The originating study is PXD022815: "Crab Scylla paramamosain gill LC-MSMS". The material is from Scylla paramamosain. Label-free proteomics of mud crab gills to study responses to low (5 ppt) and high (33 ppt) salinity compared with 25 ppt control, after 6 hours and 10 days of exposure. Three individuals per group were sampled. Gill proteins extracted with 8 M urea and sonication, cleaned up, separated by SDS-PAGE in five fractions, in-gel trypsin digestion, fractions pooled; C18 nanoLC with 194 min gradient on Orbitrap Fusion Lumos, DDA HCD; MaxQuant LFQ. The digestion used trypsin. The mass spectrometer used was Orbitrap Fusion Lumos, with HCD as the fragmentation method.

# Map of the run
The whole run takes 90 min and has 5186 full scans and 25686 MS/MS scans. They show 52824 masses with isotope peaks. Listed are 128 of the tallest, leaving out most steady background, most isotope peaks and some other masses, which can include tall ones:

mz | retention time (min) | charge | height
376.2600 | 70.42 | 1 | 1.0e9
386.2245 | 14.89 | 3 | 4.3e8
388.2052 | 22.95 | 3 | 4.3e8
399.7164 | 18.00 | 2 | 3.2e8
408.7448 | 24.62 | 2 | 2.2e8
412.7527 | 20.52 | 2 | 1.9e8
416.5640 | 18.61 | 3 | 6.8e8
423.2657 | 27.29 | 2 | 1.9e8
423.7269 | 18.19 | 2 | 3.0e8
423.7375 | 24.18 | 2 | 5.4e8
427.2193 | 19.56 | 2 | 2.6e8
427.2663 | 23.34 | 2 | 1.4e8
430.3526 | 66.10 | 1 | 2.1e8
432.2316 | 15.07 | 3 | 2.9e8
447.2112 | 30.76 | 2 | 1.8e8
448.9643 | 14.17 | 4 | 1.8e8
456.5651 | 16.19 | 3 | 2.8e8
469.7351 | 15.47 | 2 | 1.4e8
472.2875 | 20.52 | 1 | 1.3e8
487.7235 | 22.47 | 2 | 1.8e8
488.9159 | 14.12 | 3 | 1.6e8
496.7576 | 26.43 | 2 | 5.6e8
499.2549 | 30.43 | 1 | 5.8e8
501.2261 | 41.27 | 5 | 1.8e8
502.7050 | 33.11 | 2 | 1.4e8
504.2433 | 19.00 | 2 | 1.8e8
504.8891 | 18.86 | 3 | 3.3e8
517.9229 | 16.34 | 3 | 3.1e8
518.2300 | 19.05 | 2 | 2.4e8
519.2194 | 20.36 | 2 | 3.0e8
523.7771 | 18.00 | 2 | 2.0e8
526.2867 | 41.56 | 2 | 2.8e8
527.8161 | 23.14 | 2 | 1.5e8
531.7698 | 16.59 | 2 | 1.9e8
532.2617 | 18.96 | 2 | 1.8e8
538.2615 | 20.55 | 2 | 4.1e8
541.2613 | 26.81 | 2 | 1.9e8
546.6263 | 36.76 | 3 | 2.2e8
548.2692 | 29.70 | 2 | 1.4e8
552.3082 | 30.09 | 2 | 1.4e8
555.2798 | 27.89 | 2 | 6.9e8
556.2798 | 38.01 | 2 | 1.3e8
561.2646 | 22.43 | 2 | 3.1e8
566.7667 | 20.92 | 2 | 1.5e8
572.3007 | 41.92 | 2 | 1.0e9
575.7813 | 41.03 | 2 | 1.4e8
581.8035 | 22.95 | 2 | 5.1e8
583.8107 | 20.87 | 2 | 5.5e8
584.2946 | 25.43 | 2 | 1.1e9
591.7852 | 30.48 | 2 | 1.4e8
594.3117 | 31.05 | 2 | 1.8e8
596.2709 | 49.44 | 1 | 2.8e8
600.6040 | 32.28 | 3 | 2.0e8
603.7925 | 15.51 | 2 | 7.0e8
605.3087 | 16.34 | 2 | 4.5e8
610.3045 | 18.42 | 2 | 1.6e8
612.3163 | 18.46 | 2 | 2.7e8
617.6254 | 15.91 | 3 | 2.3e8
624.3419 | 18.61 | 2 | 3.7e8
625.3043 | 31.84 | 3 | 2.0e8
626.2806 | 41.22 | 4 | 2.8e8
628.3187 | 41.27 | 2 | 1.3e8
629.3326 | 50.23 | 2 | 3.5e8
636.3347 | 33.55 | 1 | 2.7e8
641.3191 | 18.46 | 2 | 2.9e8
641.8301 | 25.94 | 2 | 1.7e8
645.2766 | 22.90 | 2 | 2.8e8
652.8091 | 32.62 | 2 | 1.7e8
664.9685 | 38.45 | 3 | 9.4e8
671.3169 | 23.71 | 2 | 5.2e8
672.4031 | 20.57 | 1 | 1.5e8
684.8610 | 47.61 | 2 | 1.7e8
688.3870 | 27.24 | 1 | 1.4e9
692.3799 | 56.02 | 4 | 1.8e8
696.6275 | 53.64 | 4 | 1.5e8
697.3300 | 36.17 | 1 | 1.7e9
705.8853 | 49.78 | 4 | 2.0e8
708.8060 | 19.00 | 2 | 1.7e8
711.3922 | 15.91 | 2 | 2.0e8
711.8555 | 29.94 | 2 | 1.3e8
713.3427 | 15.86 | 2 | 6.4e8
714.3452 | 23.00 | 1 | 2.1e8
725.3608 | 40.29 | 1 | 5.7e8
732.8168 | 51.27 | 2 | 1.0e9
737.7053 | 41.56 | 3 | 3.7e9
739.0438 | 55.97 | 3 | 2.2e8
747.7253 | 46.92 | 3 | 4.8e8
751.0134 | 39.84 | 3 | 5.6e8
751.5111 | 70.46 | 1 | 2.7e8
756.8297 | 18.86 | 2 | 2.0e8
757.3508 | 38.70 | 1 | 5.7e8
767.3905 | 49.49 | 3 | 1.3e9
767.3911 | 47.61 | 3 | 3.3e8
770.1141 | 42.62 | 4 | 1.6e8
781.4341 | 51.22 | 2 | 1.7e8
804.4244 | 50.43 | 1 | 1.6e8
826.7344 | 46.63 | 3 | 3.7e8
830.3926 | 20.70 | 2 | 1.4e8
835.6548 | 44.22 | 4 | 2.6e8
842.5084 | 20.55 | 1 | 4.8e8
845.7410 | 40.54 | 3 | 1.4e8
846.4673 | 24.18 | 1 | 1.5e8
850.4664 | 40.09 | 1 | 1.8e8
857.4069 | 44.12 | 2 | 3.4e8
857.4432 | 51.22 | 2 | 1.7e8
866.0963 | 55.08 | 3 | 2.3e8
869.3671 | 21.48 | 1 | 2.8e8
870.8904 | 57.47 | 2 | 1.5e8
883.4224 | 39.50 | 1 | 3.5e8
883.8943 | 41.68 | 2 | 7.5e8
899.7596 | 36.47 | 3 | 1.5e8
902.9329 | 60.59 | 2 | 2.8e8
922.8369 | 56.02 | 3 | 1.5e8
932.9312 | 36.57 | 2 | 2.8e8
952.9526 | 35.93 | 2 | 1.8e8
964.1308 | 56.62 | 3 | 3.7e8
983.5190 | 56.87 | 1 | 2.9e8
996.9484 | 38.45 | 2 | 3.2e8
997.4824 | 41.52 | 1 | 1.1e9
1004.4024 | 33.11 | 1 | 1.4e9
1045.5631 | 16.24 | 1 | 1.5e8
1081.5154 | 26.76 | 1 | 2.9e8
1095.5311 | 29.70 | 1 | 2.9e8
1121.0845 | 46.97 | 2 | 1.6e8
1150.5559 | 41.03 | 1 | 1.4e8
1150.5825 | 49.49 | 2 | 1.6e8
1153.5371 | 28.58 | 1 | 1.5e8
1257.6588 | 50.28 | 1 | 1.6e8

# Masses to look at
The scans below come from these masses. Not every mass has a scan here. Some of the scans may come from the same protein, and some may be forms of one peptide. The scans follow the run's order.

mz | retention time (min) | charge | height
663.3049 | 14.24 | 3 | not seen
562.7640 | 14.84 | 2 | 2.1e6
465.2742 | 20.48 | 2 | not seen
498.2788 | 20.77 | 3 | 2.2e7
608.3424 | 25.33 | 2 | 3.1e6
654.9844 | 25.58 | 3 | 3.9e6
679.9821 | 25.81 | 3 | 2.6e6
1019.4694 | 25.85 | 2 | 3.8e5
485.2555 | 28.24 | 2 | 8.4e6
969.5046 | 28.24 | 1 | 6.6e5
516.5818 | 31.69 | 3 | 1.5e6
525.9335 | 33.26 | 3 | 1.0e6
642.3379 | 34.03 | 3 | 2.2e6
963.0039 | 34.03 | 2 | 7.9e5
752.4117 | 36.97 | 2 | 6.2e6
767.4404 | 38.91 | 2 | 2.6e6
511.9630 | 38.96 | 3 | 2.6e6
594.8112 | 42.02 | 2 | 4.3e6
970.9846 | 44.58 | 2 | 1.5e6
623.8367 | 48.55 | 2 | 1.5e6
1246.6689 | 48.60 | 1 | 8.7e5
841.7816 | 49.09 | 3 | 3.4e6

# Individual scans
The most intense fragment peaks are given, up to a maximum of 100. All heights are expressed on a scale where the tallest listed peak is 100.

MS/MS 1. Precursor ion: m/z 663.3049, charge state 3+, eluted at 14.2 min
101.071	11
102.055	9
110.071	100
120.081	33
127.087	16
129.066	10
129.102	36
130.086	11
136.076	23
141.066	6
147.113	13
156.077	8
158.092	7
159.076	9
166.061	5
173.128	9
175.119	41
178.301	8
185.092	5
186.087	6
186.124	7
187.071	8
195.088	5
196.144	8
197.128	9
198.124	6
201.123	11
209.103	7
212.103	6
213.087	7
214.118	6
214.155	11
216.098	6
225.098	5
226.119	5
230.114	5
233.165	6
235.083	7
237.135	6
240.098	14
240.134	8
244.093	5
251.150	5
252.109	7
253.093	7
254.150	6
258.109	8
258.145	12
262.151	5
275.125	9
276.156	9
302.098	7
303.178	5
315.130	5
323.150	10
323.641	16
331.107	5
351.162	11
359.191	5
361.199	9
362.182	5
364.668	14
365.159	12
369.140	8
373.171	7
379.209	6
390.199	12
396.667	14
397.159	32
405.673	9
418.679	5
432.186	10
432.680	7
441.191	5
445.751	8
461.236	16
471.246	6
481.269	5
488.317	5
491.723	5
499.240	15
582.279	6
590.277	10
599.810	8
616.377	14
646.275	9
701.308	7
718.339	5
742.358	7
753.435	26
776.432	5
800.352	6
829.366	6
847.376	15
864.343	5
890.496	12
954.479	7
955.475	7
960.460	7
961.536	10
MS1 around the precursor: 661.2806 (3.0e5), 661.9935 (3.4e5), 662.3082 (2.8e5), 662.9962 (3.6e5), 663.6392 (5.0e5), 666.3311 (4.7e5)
Potential peptides:
1. QIHHM(ox)M(ox)AFIEQEANEK - 99%
From: Uncharacterized protein (O3P69_015884, A0AAW0T7W8)
Interpreted peaks: 147.11 = y1 +K, 276.16 = y2 +E, 390.20 = y3 +N, 461.24 = y4 +A, 590.28 = y5 +E, 718.34 = y6 +Q, 847.38 = y7 +E, 960.46 = y8 +I, 379.21 = b3 +QIH, 405.67 = b6²⁺ +HM(ox)M(ox), 441.19 = b7²⁺ +A, 129.10 = y1-H2O, 130.09 = y1-NH3, 258.15 = y2-H2O, 373.17 = y3-NH3, 701.31 = y6-NH3, 351.16 = y6-NH3²⁺, 829.37 = y7-H2O, 361.20 = b3-H2O, 362.18 = b3-NH3, 499.24 = b4-NH3, 646.28 = b5-NH3, 323.15 = b5-H2O²⁺, 323.64 = b5-NH3²⁺, 396.67 = b6-H2O²⁺, 397.16 = b6-NH3²⁺, 864.34 = b7-NH3, 432.19 = b7-H2O²⁺, 432.68 = b7-NH3²⁺, 101.07 = a1, 214.16 = a2, 158.09 = int AN-CO, 186.09 = int AN, 216.10 = int NE-CO, 230.11 = int EQ-CO, 240.10 = int EQ-H2O, 244.09 = int NE, 251.15 = int IH, 258.11 = int EQ, 275.13 = int HH, 315.13 = int EAN, 102.06 = imm E, 110.07 = imm H, 120.08 = imm F

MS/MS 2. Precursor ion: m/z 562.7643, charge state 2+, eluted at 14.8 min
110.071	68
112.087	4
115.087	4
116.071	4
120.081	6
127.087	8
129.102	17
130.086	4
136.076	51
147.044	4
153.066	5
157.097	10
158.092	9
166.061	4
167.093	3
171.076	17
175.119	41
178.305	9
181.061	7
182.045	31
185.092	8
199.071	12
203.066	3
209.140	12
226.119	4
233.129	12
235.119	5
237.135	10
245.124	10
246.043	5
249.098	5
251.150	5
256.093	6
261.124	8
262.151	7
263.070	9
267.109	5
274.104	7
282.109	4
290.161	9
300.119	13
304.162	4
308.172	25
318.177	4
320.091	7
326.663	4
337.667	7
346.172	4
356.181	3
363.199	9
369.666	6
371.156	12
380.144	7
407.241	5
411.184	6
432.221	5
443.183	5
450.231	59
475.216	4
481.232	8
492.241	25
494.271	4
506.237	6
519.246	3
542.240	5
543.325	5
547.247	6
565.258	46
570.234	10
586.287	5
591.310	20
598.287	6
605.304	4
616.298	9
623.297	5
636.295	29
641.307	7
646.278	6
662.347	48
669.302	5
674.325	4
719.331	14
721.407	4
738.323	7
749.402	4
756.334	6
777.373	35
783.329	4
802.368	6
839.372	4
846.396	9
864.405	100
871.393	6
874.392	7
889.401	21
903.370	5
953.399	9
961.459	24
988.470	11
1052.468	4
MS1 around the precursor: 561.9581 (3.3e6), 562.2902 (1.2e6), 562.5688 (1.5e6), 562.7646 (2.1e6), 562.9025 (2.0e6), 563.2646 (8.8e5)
Potential peptides:
1. YPSDAVSTER - 99%
From: transketolase (O3P69_006009, A0AAW0U555)
Interpreted peaks: 175.12 = y1 +R, 304.16 = y2 +E, 492.24 = y4 +ST, 591.31 = y5 +V, 662.35 = y6 +A, 777.37 = y7 +D, 864.41 = y8 +S, 961.46 = y9 +P, 481.23 = y9²⁺, 261.12 = b2 +YP, 158.09 = y1-NH3, 475.22 = y4-NH3, 846.40 = y8-H2O, 233.13 = a2, 256.09 = int SDA-H2O, 274.10 = int SDA, 282.11 = int PSD-H2O, 300.12 = int PSD, 371.16 = int PSDA, 112.09 = imm R-NH3, 136.08 = imm Y

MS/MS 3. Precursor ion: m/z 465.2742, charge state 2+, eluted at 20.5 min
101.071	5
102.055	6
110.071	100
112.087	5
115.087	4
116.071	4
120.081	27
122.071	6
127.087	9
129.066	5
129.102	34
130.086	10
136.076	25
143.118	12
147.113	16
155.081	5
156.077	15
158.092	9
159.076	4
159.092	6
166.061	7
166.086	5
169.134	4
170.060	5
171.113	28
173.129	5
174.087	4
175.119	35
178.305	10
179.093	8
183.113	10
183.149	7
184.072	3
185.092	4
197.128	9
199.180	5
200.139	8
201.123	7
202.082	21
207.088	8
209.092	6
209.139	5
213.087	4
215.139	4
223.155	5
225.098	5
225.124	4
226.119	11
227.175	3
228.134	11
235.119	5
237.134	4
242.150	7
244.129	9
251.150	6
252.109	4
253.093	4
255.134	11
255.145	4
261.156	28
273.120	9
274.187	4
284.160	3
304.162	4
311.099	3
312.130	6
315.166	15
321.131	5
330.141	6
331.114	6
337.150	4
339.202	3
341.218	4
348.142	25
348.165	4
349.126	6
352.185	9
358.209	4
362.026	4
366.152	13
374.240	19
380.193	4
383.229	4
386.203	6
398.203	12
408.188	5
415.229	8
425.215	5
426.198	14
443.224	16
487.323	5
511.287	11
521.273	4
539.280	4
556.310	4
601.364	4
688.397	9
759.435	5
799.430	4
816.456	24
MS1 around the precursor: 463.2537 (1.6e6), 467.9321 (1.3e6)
Potential peptides:
1. IGASNLLNK - 99%
From: Uncharacterized protein (O3P69_015884, A0AAW0T7W8)
Interpreted peaks: 147.11 = y1 +K, 261.16 = y2 +N, 374.24 = y3 +L, 487.32 = y4 +L, 601.36 = y5 +N, 688.40 = y6 +S, 759.44 = y7 +A, 816.46 = y8 +G, 171.11 = b2 +IG, 242.15 = b3 +A, 443.22 = b5 +SN, 556.31 = b6 +L, 129.10 = y1-H2O, 130.09 = y1-NH3, 244.13 = y2-NH3, 799.43 = y8-NH3, 425.22 = b5-H2O, 426.20 = b5-NH3, 539.28 = b6-NH3, 143.12 = a2, 415.23 = a5, 273.12 = int ASN, 315.17 = int SNL, 330.14 = int GASN, 341.22 = int NLL, 386.20 = int ASNL

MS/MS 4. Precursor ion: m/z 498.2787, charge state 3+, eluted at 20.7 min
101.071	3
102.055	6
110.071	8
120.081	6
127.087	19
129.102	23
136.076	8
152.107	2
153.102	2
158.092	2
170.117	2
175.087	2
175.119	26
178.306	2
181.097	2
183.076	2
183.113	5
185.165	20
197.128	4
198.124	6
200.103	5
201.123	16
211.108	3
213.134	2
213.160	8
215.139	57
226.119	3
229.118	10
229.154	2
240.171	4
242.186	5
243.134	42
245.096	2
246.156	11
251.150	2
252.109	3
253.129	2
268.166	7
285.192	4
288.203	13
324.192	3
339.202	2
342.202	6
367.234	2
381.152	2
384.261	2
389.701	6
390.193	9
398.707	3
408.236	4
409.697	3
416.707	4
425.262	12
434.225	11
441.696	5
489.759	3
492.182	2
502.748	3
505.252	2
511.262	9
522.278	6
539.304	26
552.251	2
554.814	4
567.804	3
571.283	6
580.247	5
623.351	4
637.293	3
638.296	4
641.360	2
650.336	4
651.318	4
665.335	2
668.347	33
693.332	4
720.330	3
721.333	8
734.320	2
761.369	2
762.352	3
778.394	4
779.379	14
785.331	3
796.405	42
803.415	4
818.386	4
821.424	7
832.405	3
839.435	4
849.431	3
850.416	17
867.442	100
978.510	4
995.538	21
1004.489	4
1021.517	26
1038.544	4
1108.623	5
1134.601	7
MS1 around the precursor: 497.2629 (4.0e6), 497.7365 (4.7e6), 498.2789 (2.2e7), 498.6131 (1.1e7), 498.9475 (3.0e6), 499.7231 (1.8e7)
Potential peptides:
1. LEVLK(carb)AQENHIR - 90%
From: Uncharacterized protein (O3P69_015884, A0AAW0T7W8)
Interpreted peaks: 175.12 = y1 +R, 288.20 = y2 +I, 425.26 = y3 +H, 213.13 = y3²⁺, 539.30 = y4 +N, 668.35 = y5 +E, 796.41 = y6 +Q, 398.71 = y6²⁺, 867.44 = y7 +A, 434.23 = y7²⁺, 1038.54 = y8 +K(carb), 243.13 = b2 +LE, 342.20 = b3 +V, 158.09 = y1-NH3, 408.24 = y3-NH3, 522.28 = y4-NH3, 650.34 = y5-H2O, 651.32 = y5-NH3, 778.39 = y6-H2O, 779.38 = y6-NH3, 389.70 = y6-H2O²⁺, 390.19 = y6-NH3²⁺, 849.43 = y7-H2O, 850.42 = y7-NH3, 1021.52 = y8-NH3, 511.26 = y8-NH3²⁺, 1134.60 = y9-NH3, 567.80 = y9-NH3²⁺, 324.19 = b3-H2O, 215.14 = a2, 185.17 = int VL-CO, 200.10 = int AQ, 201.12 = int EV-CO, 211.11 = int EV-H2O, 213.16 = int VL, 229.12 = int EV, 251.15 = int HI, 252.11 = int NH, 285.19 = int LK(carb), 381.15 = int ENH, 384.26 = int VLK(carb), 101.07 = imm Q, 102.06 = imm E, 110.07 = imm H

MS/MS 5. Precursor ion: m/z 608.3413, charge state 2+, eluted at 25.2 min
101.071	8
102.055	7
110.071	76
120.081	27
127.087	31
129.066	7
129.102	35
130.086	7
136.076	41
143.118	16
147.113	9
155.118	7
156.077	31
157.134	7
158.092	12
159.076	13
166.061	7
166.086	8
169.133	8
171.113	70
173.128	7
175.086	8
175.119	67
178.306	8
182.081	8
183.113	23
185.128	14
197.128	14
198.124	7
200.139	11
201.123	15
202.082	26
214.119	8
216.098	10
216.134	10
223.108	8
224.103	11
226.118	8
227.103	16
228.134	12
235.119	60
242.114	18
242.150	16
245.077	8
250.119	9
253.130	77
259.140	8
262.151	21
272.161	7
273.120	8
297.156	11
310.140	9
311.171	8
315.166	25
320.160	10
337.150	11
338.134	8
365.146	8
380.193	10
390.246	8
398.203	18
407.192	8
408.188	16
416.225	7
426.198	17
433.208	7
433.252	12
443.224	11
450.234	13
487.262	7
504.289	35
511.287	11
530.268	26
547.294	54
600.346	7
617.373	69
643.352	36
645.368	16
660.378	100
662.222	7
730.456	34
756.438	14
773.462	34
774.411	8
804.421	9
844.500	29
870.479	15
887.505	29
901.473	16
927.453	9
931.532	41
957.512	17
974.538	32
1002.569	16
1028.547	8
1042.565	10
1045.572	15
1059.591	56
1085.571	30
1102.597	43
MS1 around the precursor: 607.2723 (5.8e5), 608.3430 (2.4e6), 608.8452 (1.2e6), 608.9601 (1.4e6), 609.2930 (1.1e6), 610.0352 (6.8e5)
Relative to scan 3, the neutral mass is about 286.13 Da heavier. The peaks in common include that scan's b2, b3 and b5. Shifted by that mass: scan 3's y1 to 433.25 (y3 here), y2 to 547.29 (y4 here), y3 to 660.38 (y5 here), y4 to 773.46 (y6 here), y5 to 887.51 (y7 here).
Potential peptides:
1. IGASNLLNK(carb)SR - 90%
From: Uncharacterized protein (O3P69_015884, A0AAW0T7W8)
Interpreted peaks: 175.12 = y1 +R, 262.15 = y2 +S, 433.25 = y3 +K(carb), 547.29 = y4 +N, 660.38 = y5 +L, 773.46 = y6 +L, 887.51 = y7 +N, 974.54 = y8 +S, 1045.57 = y9 +A, 1102.60 = y10 +G, 171.11 = b2 +IG, 242.15 = b3 +A, 443.22 = b5 +SN, 158.09 = y1-NH3, 416.23 = y3-NH3, 530.27 = y4-NH3, 643.35 = y5-NH3, 756.44 = y6-NH3, 870.48 = y7-NH3, 957.51 = y8-NH3, 1028.55 = y9-NH3, 1085.57 = y10-NH3, 311.17 = b4-H2O, 426.20 = b5-NH3, 143.12 = a2, 216.10 = int GAS, 273.12 = int ASN, 297.16 = int SNL-H2O, 315.17 = int SNL

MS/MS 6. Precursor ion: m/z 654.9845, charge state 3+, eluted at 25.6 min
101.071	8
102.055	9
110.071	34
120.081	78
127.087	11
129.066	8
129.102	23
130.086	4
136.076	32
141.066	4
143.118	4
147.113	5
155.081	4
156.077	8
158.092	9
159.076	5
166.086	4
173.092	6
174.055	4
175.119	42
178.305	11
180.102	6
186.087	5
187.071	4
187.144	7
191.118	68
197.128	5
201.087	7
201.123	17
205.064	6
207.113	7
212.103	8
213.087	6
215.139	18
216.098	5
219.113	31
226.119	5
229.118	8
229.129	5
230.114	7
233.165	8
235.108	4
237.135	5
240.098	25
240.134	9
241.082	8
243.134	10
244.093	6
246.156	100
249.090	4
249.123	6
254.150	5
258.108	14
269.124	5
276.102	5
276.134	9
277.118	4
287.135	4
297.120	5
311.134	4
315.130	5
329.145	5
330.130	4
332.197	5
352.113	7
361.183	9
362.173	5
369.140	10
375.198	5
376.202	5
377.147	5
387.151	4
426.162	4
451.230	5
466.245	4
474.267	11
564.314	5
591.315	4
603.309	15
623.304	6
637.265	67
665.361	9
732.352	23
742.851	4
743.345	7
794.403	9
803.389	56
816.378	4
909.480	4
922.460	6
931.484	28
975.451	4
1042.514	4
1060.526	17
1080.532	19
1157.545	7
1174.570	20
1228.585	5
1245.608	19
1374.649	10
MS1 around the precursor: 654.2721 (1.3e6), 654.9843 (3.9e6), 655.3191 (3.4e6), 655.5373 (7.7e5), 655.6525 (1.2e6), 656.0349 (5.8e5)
Potential peptides:
1. AFIEQEANEKAEEIDAR - 99%
From: Uncharacterized protein (O3P69_015884, A0AAW0T7W8)
Interpreted peaks: 175.12 = y1 +R, 246.16 = y2 +A, 361.18 = y3 +D, 474.27 = y4 +I, 603.31 = y5 +E, 732.35 = y6 +E, 803.39 = y7 +A, 931.48 = y8 +K, 466.25 = y8²⁺, 1060.53 = y9 +E, 1174.57 = y10 +N, 1245.61 = y11 +A, 623.30 = y11²⁺, 1374.65 = y12 +E, 816.38 = y14²⁺ +EQ, 219.11 = b2 +AF, 332.20 = b3 +I, 158.09 = y1-NH3, 229.13 = y2-NH3, 1042.51 = y9-H2O, 1157.55 = y10-NH3, 1228.59 = y11-NH3, 742.85 = y13-H2O²⁺, 743.35 = y13-NH3²⁺, 191.12 = a2, 159.08 = int DA-CO, 173.09 = int EA-CO, 186.09 = int AN, 187.07 = int DA, 201.09 = int EA, 201.12 = int ID-CO, 215.14 = int IE-CO, 216.10 = int NE-CO, 229.12 = int ID, 230.11 = int EQ-CO, 240.10 = int EQ-H2O, 243.13 = int IE, 244.09 = int NE, 258.11 = int EQ, 297.12 = int EAN-H2O, 311.13 = int QEA-H2O, 315.13 = int EAN, 329.15 = int QEA, 330.13 = int AEE, 369.14 = int EQE-H2O, 387.15 = int EQE, 101.07 = imm Q, 102.06 = imm E, 120.08 = imm F

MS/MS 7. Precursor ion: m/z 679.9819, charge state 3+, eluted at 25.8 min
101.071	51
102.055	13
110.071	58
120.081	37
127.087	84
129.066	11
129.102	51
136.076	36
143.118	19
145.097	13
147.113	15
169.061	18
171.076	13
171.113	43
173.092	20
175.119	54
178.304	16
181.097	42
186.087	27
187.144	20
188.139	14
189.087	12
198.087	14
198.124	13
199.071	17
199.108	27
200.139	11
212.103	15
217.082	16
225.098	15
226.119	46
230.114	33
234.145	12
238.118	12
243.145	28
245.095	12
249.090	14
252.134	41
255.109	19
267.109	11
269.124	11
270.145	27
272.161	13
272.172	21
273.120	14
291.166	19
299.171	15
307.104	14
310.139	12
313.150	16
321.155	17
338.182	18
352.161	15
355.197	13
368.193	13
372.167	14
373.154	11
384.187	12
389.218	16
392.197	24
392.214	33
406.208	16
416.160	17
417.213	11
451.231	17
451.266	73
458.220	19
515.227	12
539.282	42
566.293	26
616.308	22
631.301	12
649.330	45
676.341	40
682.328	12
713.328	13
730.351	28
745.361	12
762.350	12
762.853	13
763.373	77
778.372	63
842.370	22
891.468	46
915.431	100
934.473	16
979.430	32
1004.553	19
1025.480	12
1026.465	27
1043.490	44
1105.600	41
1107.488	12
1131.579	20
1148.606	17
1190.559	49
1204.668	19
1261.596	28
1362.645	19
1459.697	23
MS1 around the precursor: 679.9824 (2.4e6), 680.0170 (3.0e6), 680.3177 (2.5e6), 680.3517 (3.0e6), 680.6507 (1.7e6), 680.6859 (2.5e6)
Potential peptides:
1. LGQSEPTAFQHEM(ox)DIYR - 99%
From: transketolase (O3P69_006009, A0AAW0U555)
Interpreted peaks: 175.12 = y1 +R, 338.18 = y2 +Y, 451.27 = y3 +I, 566.29 = y4 +D, 713.33 = y5 +M(ox), 842.37 = y6 +E, 979.43 = y7 +H, 1107.49 = y8 +Q, 762.35 = y12²⁺, 171.11 = b2 +LG, 299.17 = b3 +Q, 321.16 = y2-NH3, 649.33 = y5-CH4SO, 778.37 = y6-CH4SO, 915.43 = y7-CH4SO, 1043.49 = y8-CH4SO, 1190.56 = y9-CH4SO, 1261.60 = y10-CH4SO, 1362.65 = y11-CH4SO, 1459.70 = y12-CH4SO, 730.35 = y12-CH4SO²⁺, 368.19 = b4-H2O, 143.12 = a2, 101.07 = imm Q, 102.06 = imm E, 110.07 = imm H, 120.08 = imm F, 136.08 = imm Y, 762.85 = y12²⁺ iso1

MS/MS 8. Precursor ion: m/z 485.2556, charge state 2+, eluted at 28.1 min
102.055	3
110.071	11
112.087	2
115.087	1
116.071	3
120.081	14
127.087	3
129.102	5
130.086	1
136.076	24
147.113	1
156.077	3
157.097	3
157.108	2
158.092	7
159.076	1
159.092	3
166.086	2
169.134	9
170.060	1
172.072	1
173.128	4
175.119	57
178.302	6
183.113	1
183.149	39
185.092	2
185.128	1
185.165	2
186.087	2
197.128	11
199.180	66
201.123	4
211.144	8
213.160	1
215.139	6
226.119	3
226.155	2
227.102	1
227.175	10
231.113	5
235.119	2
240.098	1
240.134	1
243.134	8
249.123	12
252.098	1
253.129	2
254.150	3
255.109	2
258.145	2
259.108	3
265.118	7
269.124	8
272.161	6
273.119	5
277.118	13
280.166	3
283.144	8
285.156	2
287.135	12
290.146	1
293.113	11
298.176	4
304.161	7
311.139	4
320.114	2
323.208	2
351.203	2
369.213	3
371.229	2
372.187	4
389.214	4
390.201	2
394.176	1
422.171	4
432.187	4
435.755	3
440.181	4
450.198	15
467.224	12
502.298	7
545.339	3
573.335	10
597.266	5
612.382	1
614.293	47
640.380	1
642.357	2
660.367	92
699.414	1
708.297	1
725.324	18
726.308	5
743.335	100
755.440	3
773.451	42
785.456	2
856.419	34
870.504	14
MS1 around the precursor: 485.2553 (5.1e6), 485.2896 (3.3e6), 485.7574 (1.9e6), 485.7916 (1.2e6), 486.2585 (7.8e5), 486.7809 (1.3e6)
Potential peptides:
1. IIEFYER - 99%
From: Uncharacterized protein (O3P69_015884, A0AAW0T7W8)
Interpreted peaks: 175.12 = y1 +R, 304.16 = y2 +E, 467.22 = y3 +Y, 614.29 = y4 +F, 743.34 = y5 +E, 856.42 = y6 +I, 227.18 = b2 +II, 157.11 = y1-H2O, 158.09 = y1-NH3, 287.14 = y2-NH3, 450.20 = y3-NH3, 597.27 = y4-NH3, 725.32 = y5-H2O, 726.31 = y5-NH3, 199.18 = a2, 215.14 = int IE-CO, 243.13 = int IE, 249.12 = int EF-CO, 259.11 = int EF-H2O, 265.12 = int YE-CO, 277.12 = int EF, 283.14 = int FY-CO, 293.11 = int YE, 311.14 = int FY, 390.20 = int IEF, 422.17 = int EFY-H2O, 440.18 = int EFY, 102.06 = imm E, 112.09 = imm R-NH3, 120.08 = imm F, 136.08 = imm Y

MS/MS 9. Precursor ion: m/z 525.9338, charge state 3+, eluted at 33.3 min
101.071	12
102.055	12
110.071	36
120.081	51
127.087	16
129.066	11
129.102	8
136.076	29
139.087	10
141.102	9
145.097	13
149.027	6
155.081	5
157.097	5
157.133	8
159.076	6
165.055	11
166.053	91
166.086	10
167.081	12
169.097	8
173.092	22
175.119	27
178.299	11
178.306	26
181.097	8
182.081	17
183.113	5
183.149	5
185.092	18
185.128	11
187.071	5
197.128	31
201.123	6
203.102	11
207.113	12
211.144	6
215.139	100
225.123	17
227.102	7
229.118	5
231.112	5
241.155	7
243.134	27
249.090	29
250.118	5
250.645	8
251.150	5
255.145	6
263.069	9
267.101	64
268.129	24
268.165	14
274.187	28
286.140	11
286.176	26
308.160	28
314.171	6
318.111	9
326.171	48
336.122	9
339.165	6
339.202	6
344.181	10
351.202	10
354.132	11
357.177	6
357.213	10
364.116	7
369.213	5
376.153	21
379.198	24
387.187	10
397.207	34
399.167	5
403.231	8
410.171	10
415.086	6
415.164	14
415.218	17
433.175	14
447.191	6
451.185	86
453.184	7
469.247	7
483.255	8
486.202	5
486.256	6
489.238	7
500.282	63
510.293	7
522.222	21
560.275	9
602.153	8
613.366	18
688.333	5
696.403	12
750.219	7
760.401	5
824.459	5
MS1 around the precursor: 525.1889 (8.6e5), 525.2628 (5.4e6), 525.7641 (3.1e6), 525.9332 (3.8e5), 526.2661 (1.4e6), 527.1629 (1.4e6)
Potential peptides:
1. LDM(ox)LAQQM(ox)LPEVR - 90%
From: Uncharacterized protein (O3P69_015884, A0AAW0T7W8)
Interpreted peaks: 175.12 = y1 +R, 274.19 = y2 +V, 403.23 = y3 +E, 500.28 = y4 +P, 250.65 = y4²⁺, 613.37 = y5 +L, 760.40 = y6 +M(ox), 229.12 = b2 +LD, 376.15 = b3 +M(ox), 489.24 = b4 +L, 560.28 = b5 +A, 688.33 = b6 +Q, 483.26 = y4-NH3, 696.40 = y6-CH4SO, 824.46 = y7-CH4SO, 201.12 = a2, 101.07 = imm Q, 102.06 = imm E

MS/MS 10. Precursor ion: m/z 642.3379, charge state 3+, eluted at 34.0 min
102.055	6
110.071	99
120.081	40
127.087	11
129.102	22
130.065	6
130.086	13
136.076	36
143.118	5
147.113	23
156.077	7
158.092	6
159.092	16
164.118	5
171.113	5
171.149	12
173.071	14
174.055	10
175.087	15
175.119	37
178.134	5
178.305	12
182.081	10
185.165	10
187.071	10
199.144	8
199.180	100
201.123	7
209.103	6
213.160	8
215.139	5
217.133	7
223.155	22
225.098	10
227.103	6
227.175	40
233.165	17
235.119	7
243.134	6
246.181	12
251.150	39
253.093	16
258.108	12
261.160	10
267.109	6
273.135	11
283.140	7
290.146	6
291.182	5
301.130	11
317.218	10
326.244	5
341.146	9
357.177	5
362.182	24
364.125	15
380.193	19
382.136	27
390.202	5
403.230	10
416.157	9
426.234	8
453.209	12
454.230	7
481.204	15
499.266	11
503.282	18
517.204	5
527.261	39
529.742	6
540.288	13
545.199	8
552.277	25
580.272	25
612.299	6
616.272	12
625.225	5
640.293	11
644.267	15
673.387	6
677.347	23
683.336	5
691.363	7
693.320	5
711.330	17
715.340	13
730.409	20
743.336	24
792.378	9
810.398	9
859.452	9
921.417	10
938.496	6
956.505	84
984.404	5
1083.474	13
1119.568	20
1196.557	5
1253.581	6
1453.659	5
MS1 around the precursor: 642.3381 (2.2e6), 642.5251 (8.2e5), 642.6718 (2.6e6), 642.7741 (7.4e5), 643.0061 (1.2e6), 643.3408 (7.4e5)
Potential peptides:
1. IIVVEDHYPEGGIGEAVK - 99%
From: transketolase (O3P69_006009, A0AAW0U555)
Interpreted peaks: 147.11 = y1 +K, 246.18 = y2 +V, 317.22 = y3 +A, 503.28 = y5 +GE, 673.39 = y7 +GI, 730.41 = y8 +G, 859.45 = y9 +E, 956.51 = y10 +P, 1119.57 = y11 +Y, 227.18 = b2 +II, 326.24 = b3 +V, 129.10 = y1-H2O, 130.09 = y1-NH3, 938.50 = y10-H2O, 199.18 = a2, 258.11 = int GEA, 341.15 = int PEGG, 357.18 = int EGGI, 364.13 = int EDH-H2O, 382.14 = int EDH, 416.16 = int DHY, 454.23 = int PEGGI, 481.20 = int VEDH, 545.20 = int EDHY, 102.06 = imm E, 110.07 = imm H, 136.08 = imm Y

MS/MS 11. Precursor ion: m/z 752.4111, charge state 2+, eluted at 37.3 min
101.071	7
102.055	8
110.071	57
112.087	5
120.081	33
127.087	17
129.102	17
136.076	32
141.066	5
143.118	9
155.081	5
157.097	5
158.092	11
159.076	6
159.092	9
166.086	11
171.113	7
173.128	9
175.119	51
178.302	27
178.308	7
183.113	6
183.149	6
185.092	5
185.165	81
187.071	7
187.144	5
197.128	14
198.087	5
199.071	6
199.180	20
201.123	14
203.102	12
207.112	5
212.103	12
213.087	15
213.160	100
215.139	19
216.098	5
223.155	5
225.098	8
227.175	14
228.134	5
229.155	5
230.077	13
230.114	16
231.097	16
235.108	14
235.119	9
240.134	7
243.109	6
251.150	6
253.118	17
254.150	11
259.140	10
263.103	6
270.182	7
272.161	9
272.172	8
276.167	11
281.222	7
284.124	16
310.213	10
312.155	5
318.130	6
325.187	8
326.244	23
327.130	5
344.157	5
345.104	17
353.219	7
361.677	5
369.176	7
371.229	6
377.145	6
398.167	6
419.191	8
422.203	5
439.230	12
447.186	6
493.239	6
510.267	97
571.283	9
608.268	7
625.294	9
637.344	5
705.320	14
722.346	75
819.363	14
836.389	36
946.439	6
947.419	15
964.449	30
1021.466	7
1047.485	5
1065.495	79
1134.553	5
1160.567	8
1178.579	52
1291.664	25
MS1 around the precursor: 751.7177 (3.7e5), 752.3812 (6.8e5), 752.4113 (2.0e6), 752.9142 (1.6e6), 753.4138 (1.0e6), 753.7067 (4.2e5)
Potential peptides:
1. LVILTQNPDAYTR - 99%
From: Uncharacterized protein (O3P69_015884, A0AAW0T7W8)
Interpreted peaks: 175.12 = y1 +R, 276.17 = y2 +T, 439.23 = y3 +Y, 510.27 = y4 +A, 625.29 = y5 +D, 722.35 = y6 +P, 361.68 = y6²⁺, 836.39 = y7 +N, 964.45 = y8 +Q, 1065.50 = y9 +T, 1178.58 = y10 +L, 1291.66 = y11 +I, 213.16 = b2 +LV, 326.24 = b3 +I, 158.09 = y1-NH3, 259.14 = y2-NH3, 422.20 = y3-NH3, 493.24 = y4-NH3, 608.27 = y5-NH3, 705.32 = y6-NH3, 819.36 = y7-NH3, 946.44 = y8-H2O, 947.42 = y8-NH3, 1047.49 = y9-H2O, 1160.57 = y10-H2O, 185.17 = a2, 159.08 = int DA-CO, 185.09 = int PD-CO, 187.07 = int DA, 187.14 = int LT-CO, 197.13 = int LT-H2O, 199.18 = int IL-CO, 207.11 = int AY-CO, 212.10 = int NP, 213.09 = int PD, 215.14 = int LT, 227.18 = int IL, 230.11 = int TQ, 235.11 = int AY, 243.11 = int QN, 284.12 = int PDA, 327.13 = int NPD, 344.16 = int TQN, 398.17 = int NPDA, 447.19 = int PDAY, 101.07 = imm Q, 112.09 = imm R-NH3, 136.08 = imm Y

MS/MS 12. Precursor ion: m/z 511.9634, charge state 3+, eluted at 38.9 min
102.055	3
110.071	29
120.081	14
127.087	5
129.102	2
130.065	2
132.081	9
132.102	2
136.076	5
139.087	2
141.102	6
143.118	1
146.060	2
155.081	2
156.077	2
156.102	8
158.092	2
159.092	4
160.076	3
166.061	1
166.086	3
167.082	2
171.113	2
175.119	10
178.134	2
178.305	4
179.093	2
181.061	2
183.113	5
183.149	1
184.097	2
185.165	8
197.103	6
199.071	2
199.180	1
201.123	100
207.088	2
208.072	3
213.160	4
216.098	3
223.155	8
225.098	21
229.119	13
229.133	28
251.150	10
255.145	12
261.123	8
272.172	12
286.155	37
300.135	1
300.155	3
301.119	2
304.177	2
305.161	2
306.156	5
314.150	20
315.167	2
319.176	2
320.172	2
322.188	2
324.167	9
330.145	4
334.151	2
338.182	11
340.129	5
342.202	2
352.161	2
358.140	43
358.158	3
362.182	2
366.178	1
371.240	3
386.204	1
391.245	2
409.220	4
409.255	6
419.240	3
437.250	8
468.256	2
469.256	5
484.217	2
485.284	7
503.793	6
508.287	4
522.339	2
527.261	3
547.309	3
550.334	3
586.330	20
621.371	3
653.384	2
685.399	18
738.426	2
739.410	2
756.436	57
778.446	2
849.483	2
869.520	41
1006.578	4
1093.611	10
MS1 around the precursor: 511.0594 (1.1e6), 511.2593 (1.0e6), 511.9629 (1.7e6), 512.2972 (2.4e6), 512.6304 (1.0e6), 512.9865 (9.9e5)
Potential peptides:
1. DIIVSHLAVTNVPR - 99%
From: transketolase (O3P69_006009, A0AAW0U555)
Interpreted peaks: 175.12 = y1 +R, 272.17 = y2 +P, 371.24 = y3 +V, 485.28 = y4 +N, 586.33 = y5 +T, 685.40 = y6 +V, 756.44 = y7 +A, 869.52 = y8 +L, 1006.58 = y9 +H, 503.79 = y9²⁺, 1093.61 = y10 +S, 547.31 = y10²⁺, 653.38 = y12²⁺ +IV, 229.12 = b2 +DI, 342.20 = b3 +I, 778.45 = b7, 849.48 = b8 +A, 158.09 = y1-NH3, 255.15 = y2-NH3, 468.26 = y4-NH3, 738.43 = y7-H2O, 739.41 = y7-NH3, 201.12 = a2, 143.12 = int AV-CO, 171.11 = int AV, 185.17 = int IV-CO, 197.10 = int SH-CO, 207.09 = int SH-H2O, 213.16 = int IV, 216.10 = int TN, 223.16 = int HL-CO, 225.10 = int SH, 251.15 = int HL, 306.16 = int VSH-H2O, 315.17 = int VTN, 320.17 = int SHL-H2O, 322.19 = int HLA, 324.17 = int VSH, 338.18 = int SHL, 386.20 = int AVTN, 409.22 = int SHLA, 437.25 = int IVSH, 110.07 = imm H

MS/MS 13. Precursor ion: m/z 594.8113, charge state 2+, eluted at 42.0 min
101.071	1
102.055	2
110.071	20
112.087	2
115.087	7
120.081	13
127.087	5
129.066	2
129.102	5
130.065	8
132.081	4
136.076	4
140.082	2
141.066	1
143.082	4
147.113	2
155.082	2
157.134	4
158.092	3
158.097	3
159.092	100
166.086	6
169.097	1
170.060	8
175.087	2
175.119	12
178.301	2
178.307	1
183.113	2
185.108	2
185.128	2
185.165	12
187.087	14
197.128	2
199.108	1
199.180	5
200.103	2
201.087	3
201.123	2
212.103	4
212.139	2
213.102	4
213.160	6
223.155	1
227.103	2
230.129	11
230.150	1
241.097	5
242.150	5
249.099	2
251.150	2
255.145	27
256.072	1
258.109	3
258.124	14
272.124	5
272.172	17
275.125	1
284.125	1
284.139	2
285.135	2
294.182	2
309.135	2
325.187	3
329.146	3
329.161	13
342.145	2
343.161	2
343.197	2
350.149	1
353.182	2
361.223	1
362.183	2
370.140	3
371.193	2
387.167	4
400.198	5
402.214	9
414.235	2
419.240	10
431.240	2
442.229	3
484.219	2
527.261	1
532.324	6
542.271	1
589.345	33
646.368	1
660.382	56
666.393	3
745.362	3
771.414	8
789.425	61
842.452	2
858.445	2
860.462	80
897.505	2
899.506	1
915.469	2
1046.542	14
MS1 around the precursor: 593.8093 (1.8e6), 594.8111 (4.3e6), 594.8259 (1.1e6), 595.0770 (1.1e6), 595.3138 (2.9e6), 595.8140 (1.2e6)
Potential peptides:
1. AAWAEAGLFPR - 99%
From: transketolase (O3P69_006009, A0AAW0U555)
Interpreted peaks: 175.12 = y1 +R, 272.17 = y2 +P, 419.24 = y3 +F, 532.32 = y4 +L, 589.35 = y5 +G, 660.38 = y6 +A, 789.43 = y7 +E, 860.46 = y8 +A, 1046.54 = y9 +W, 143.08 = b2 +AA, 329.16 = b3 +W, 400.20 = b4 +A, 158.09 = y1-NH3, 255.15 = y2-NH3, 402.21 = y3-NH3, 771.41 = y7-H2O, 842.45 = y8-H2O, 115.09 = a2, 101.07 = int AG-CO, 129.07 = int AG, 201.09 = int AE, 230.13 = int AW-CO, 242.15 = int AGL, 258.11 = int EAG, 258.12 = int AW, 272.12 = int AEA, 329.15 = int AEAG, 371.19 = int EAGL, 387.17 = int WAE, 102.06 = imm E, 112.09 = imm R-NH3, 120.08 = imm F, 159.09 = imm W

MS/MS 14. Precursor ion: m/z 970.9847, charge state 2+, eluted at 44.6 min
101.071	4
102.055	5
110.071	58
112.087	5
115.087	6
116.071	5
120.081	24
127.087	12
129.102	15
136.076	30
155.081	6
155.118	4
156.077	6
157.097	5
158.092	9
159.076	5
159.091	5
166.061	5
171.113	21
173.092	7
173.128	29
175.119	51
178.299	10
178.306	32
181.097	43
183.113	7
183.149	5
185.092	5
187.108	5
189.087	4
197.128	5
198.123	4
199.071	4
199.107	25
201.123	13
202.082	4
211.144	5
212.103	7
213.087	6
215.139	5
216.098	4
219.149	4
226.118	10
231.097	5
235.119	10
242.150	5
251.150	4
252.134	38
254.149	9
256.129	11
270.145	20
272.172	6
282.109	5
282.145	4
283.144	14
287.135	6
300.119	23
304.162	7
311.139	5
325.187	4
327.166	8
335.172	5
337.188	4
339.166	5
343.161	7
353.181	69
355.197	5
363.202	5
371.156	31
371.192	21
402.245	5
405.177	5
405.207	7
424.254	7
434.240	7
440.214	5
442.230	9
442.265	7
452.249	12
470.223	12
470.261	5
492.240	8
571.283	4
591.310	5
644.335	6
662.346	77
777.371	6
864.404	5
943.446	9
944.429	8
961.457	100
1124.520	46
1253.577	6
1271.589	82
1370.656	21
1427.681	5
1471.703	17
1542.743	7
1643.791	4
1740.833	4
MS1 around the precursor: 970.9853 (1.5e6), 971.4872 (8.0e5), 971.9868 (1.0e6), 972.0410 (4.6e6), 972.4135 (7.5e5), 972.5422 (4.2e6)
Against scan 2, this peptide measures about 816.44 Da heavier. The peaks in common include scan 2's y1, y2, y4, y5, y6, y7, y8 and y9.
Potential peptides:
1. SIPTATVFYPSDAVSTER - 99%
From: transketolase (O3P69_006009, A0AAW0U555)
Interpreted peaks: 175.12 = y1 +R, 304.16 = y2 +E, 405.21 = y3 +T, 492.24 = y4 +S, 591.31 = y5 +V, 662.35 = y6 +A, 777.37 = y7 +D, 864.40 = y8 +S, 961.46 = y9 +P, 1124.52 = y10 +Y, 1271.59 = y11 +F, 1370.66 = y12 +V, 1471.70 = y13 +T, 1542.74 = y14 +A, 1643.79 = y15 +T, 1740.83 = y16 +P, 201.12 = b2 +SI, 470.26 = b5 +PTA, 158.09 = y1-NH3, 287.14 = y2-NH3, 644.34 = y6-H2O, 943.45 = y9-H2O, 944.43 = y9-NH3, 1253.58 = y11-H2O, 183.11 = b2-H2O, 452.25 = b5-H2O, 173.13 = a2, 442.27 = a5, 155.08 = int TA-H2O, 157.10 = int PS-CO, 171.11 = int AV, 173.09 = int TA, 181.10 = int PT-H2O, 183.15 = int IP-CO, 185.09 = int PS, 187.11 = int VS, 189.09 = int ST, 199.11 = int PT, 211.14 = int IP, 213.09 = int TE-H2O, 231.10 = int TE, 252.13 = int PTA-H2O, 270.15 = int PTA, 282.11 = int PSD-H2O, 283.14 = int FY-CO, 300.12 = int PSD, 311.14 = int FY, 371.16 = int PSDA, 371.19 = int PTAT, 470.22 = int PSDAV, 102.06 = imm E, 112.09 = imm R-NH3, 120.08 = imm F, 136.08 = imm Y

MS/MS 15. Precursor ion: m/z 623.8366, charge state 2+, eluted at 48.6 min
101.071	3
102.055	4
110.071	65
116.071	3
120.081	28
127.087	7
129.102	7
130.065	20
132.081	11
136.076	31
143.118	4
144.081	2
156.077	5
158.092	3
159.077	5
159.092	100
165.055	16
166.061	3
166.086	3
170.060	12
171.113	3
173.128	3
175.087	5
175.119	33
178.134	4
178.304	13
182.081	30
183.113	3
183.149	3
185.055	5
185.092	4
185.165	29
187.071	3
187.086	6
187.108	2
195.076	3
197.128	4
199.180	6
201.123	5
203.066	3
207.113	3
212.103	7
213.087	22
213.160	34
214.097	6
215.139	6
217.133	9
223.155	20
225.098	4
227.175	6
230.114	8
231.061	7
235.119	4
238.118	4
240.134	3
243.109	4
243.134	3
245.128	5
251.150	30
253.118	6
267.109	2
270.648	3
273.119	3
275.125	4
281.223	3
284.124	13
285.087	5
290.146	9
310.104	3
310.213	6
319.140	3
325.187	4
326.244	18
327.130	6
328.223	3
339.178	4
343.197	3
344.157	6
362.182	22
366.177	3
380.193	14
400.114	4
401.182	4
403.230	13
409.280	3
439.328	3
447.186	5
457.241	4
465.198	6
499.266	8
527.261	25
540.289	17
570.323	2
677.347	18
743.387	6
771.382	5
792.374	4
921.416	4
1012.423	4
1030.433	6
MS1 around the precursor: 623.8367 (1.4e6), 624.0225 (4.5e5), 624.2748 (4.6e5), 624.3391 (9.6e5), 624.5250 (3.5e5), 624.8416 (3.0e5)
Against scan 11, the neutral mass is about 257.15 Da lighter. Recurring here: that scan's b2 and b3. Moved by the same mass: scan 11's y3 to 182.08 (y1 here), y4 to 253.12 (y2 here), y6 to 465.20 (y4 here).
Potential peptides:
1. LVILTQNPDAY - 85%
2. other - 15%
From: Uncharacterized protein (O3P69_015884, A0AAW0T7W8)
Interpreted peaks: 182.08 = y1 +Y, 253.12 = y2 +A, 465.20 = y4 +PD, 213.16 = b2 +LV, 326.24 = b3 +I, 439.33 = b4 +L, 447.19 = y4-H2O, 185.17 = a2, 101.07 = imm Q, 136.08 = imm Y

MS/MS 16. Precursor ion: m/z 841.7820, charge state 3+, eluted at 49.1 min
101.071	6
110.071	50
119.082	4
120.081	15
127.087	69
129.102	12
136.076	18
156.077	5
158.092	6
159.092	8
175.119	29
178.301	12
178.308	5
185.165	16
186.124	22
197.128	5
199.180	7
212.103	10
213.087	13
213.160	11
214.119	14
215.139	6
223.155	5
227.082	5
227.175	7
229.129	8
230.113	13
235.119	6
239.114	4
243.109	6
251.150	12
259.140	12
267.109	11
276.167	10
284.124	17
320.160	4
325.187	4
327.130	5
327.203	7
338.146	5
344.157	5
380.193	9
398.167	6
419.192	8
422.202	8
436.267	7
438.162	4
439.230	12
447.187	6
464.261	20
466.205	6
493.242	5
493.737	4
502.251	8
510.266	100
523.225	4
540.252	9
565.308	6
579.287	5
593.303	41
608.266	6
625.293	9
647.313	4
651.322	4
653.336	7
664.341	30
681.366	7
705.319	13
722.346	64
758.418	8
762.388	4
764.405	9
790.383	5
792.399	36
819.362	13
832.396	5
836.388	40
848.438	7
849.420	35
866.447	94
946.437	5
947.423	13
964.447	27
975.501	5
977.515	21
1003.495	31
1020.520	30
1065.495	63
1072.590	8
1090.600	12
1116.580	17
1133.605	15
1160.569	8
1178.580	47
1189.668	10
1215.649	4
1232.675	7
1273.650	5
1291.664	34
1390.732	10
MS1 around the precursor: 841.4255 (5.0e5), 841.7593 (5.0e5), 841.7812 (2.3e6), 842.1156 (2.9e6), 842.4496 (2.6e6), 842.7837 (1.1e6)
Potential peptides: unassigned

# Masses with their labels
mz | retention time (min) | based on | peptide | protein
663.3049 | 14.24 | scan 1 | QIHHM(ox)M(ox)AFIEQEANEK | Uncharacterized protein (A0AAW0T7W8)
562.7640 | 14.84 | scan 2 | YPSDAVSTER | transketolase (A0AAW0U555)
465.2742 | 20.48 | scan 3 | IGASNLLNK | Uncharacterized protein (A0AAW0T7W8)
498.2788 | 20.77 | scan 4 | LEVLK(carb)AQENHIR | Uncharacterized protein (A0AAW0T7W8)
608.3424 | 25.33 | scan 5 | IGASNLLNK(carb)SR | Uncharacterized protein (A0AAW0T7W8)
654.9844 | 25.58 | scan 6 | AFIEQEANEKAEEIDAR | Uncharacterized protein (A0AAW0T7W8)
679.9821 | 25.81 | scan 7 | LGQSEPTAFQHEM(ox)DIYR | transketolase (A0AAW0U555)
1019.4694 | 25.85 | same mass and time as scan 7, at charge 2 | LGQSEPTAFQHEM(ox)DIYR | transketolase (A0AAW0U555)
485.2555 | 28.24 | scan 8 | IIEFYER | Uncharacterized protein (A0AAW0T7W8)
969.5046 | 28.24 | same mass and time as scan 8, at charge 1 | IIEFYER | Uncharacterized protein (A0AAW0T7W8)
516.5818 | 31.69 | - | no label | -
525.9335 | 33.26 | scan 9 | LDM(ox)LAQQM(ox)LPEVR | Uncharacterized protein (A0AAW0T7W8)
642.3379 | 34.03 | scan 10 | IIVVEDHYPEGGIGEAVK | transketolase (A0AAW0U555)
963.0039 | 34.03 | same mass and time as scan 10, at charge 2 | IIVVEDHYPEGGIGEAVK | transketolase (A0AAW0U555)
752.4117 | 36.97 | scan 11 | LVILTQNPDAYTR | Uncharacterized protein (A0AAW0T7W8)
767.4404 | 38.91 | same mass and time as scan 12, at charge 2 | DIIVSHLAVTNVPR | transketolase (A0AAW0U555)
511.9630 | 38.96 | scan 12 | DIIVSHLAVTNVPR | transketolase (A0AAW0U555)
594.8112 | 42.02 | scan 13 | AAWAEAGLFPR | transketolase (A0AAW0U555)
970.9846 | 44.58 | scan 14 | SIPTATVFYPSDAVSTER | transketolase (A0AAW0U555)
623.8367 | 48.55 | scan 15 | LVILTQNPDAY | Uncharacterized protein (A0AAW0T7W8)
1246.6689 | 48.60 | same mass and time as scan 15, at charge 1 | LVILTQNPDAY | Uncharacterized protein (A0AAW0T7W8)
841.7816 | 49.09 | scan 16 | no label | -

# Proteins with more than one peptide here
- Scans 1, 3, 4, 5, 6, 8, 9, 11 and 15: 9 peptides of Uncharacterized protein (O3P69_015884, A0AAW0T7W8). These scans cover residues 11-33, 53-59, 70-92, 102-114 and 201-213 of its 227 residues.
- Scans 2, 7, 10, 12, 13 and 14: 6 peptides of transketolase (O3P69_006009, A0AAW0U555). These scans cover residues 93-103, 196-212, 453-470, 570-587 and 595-608 of its 636 residues.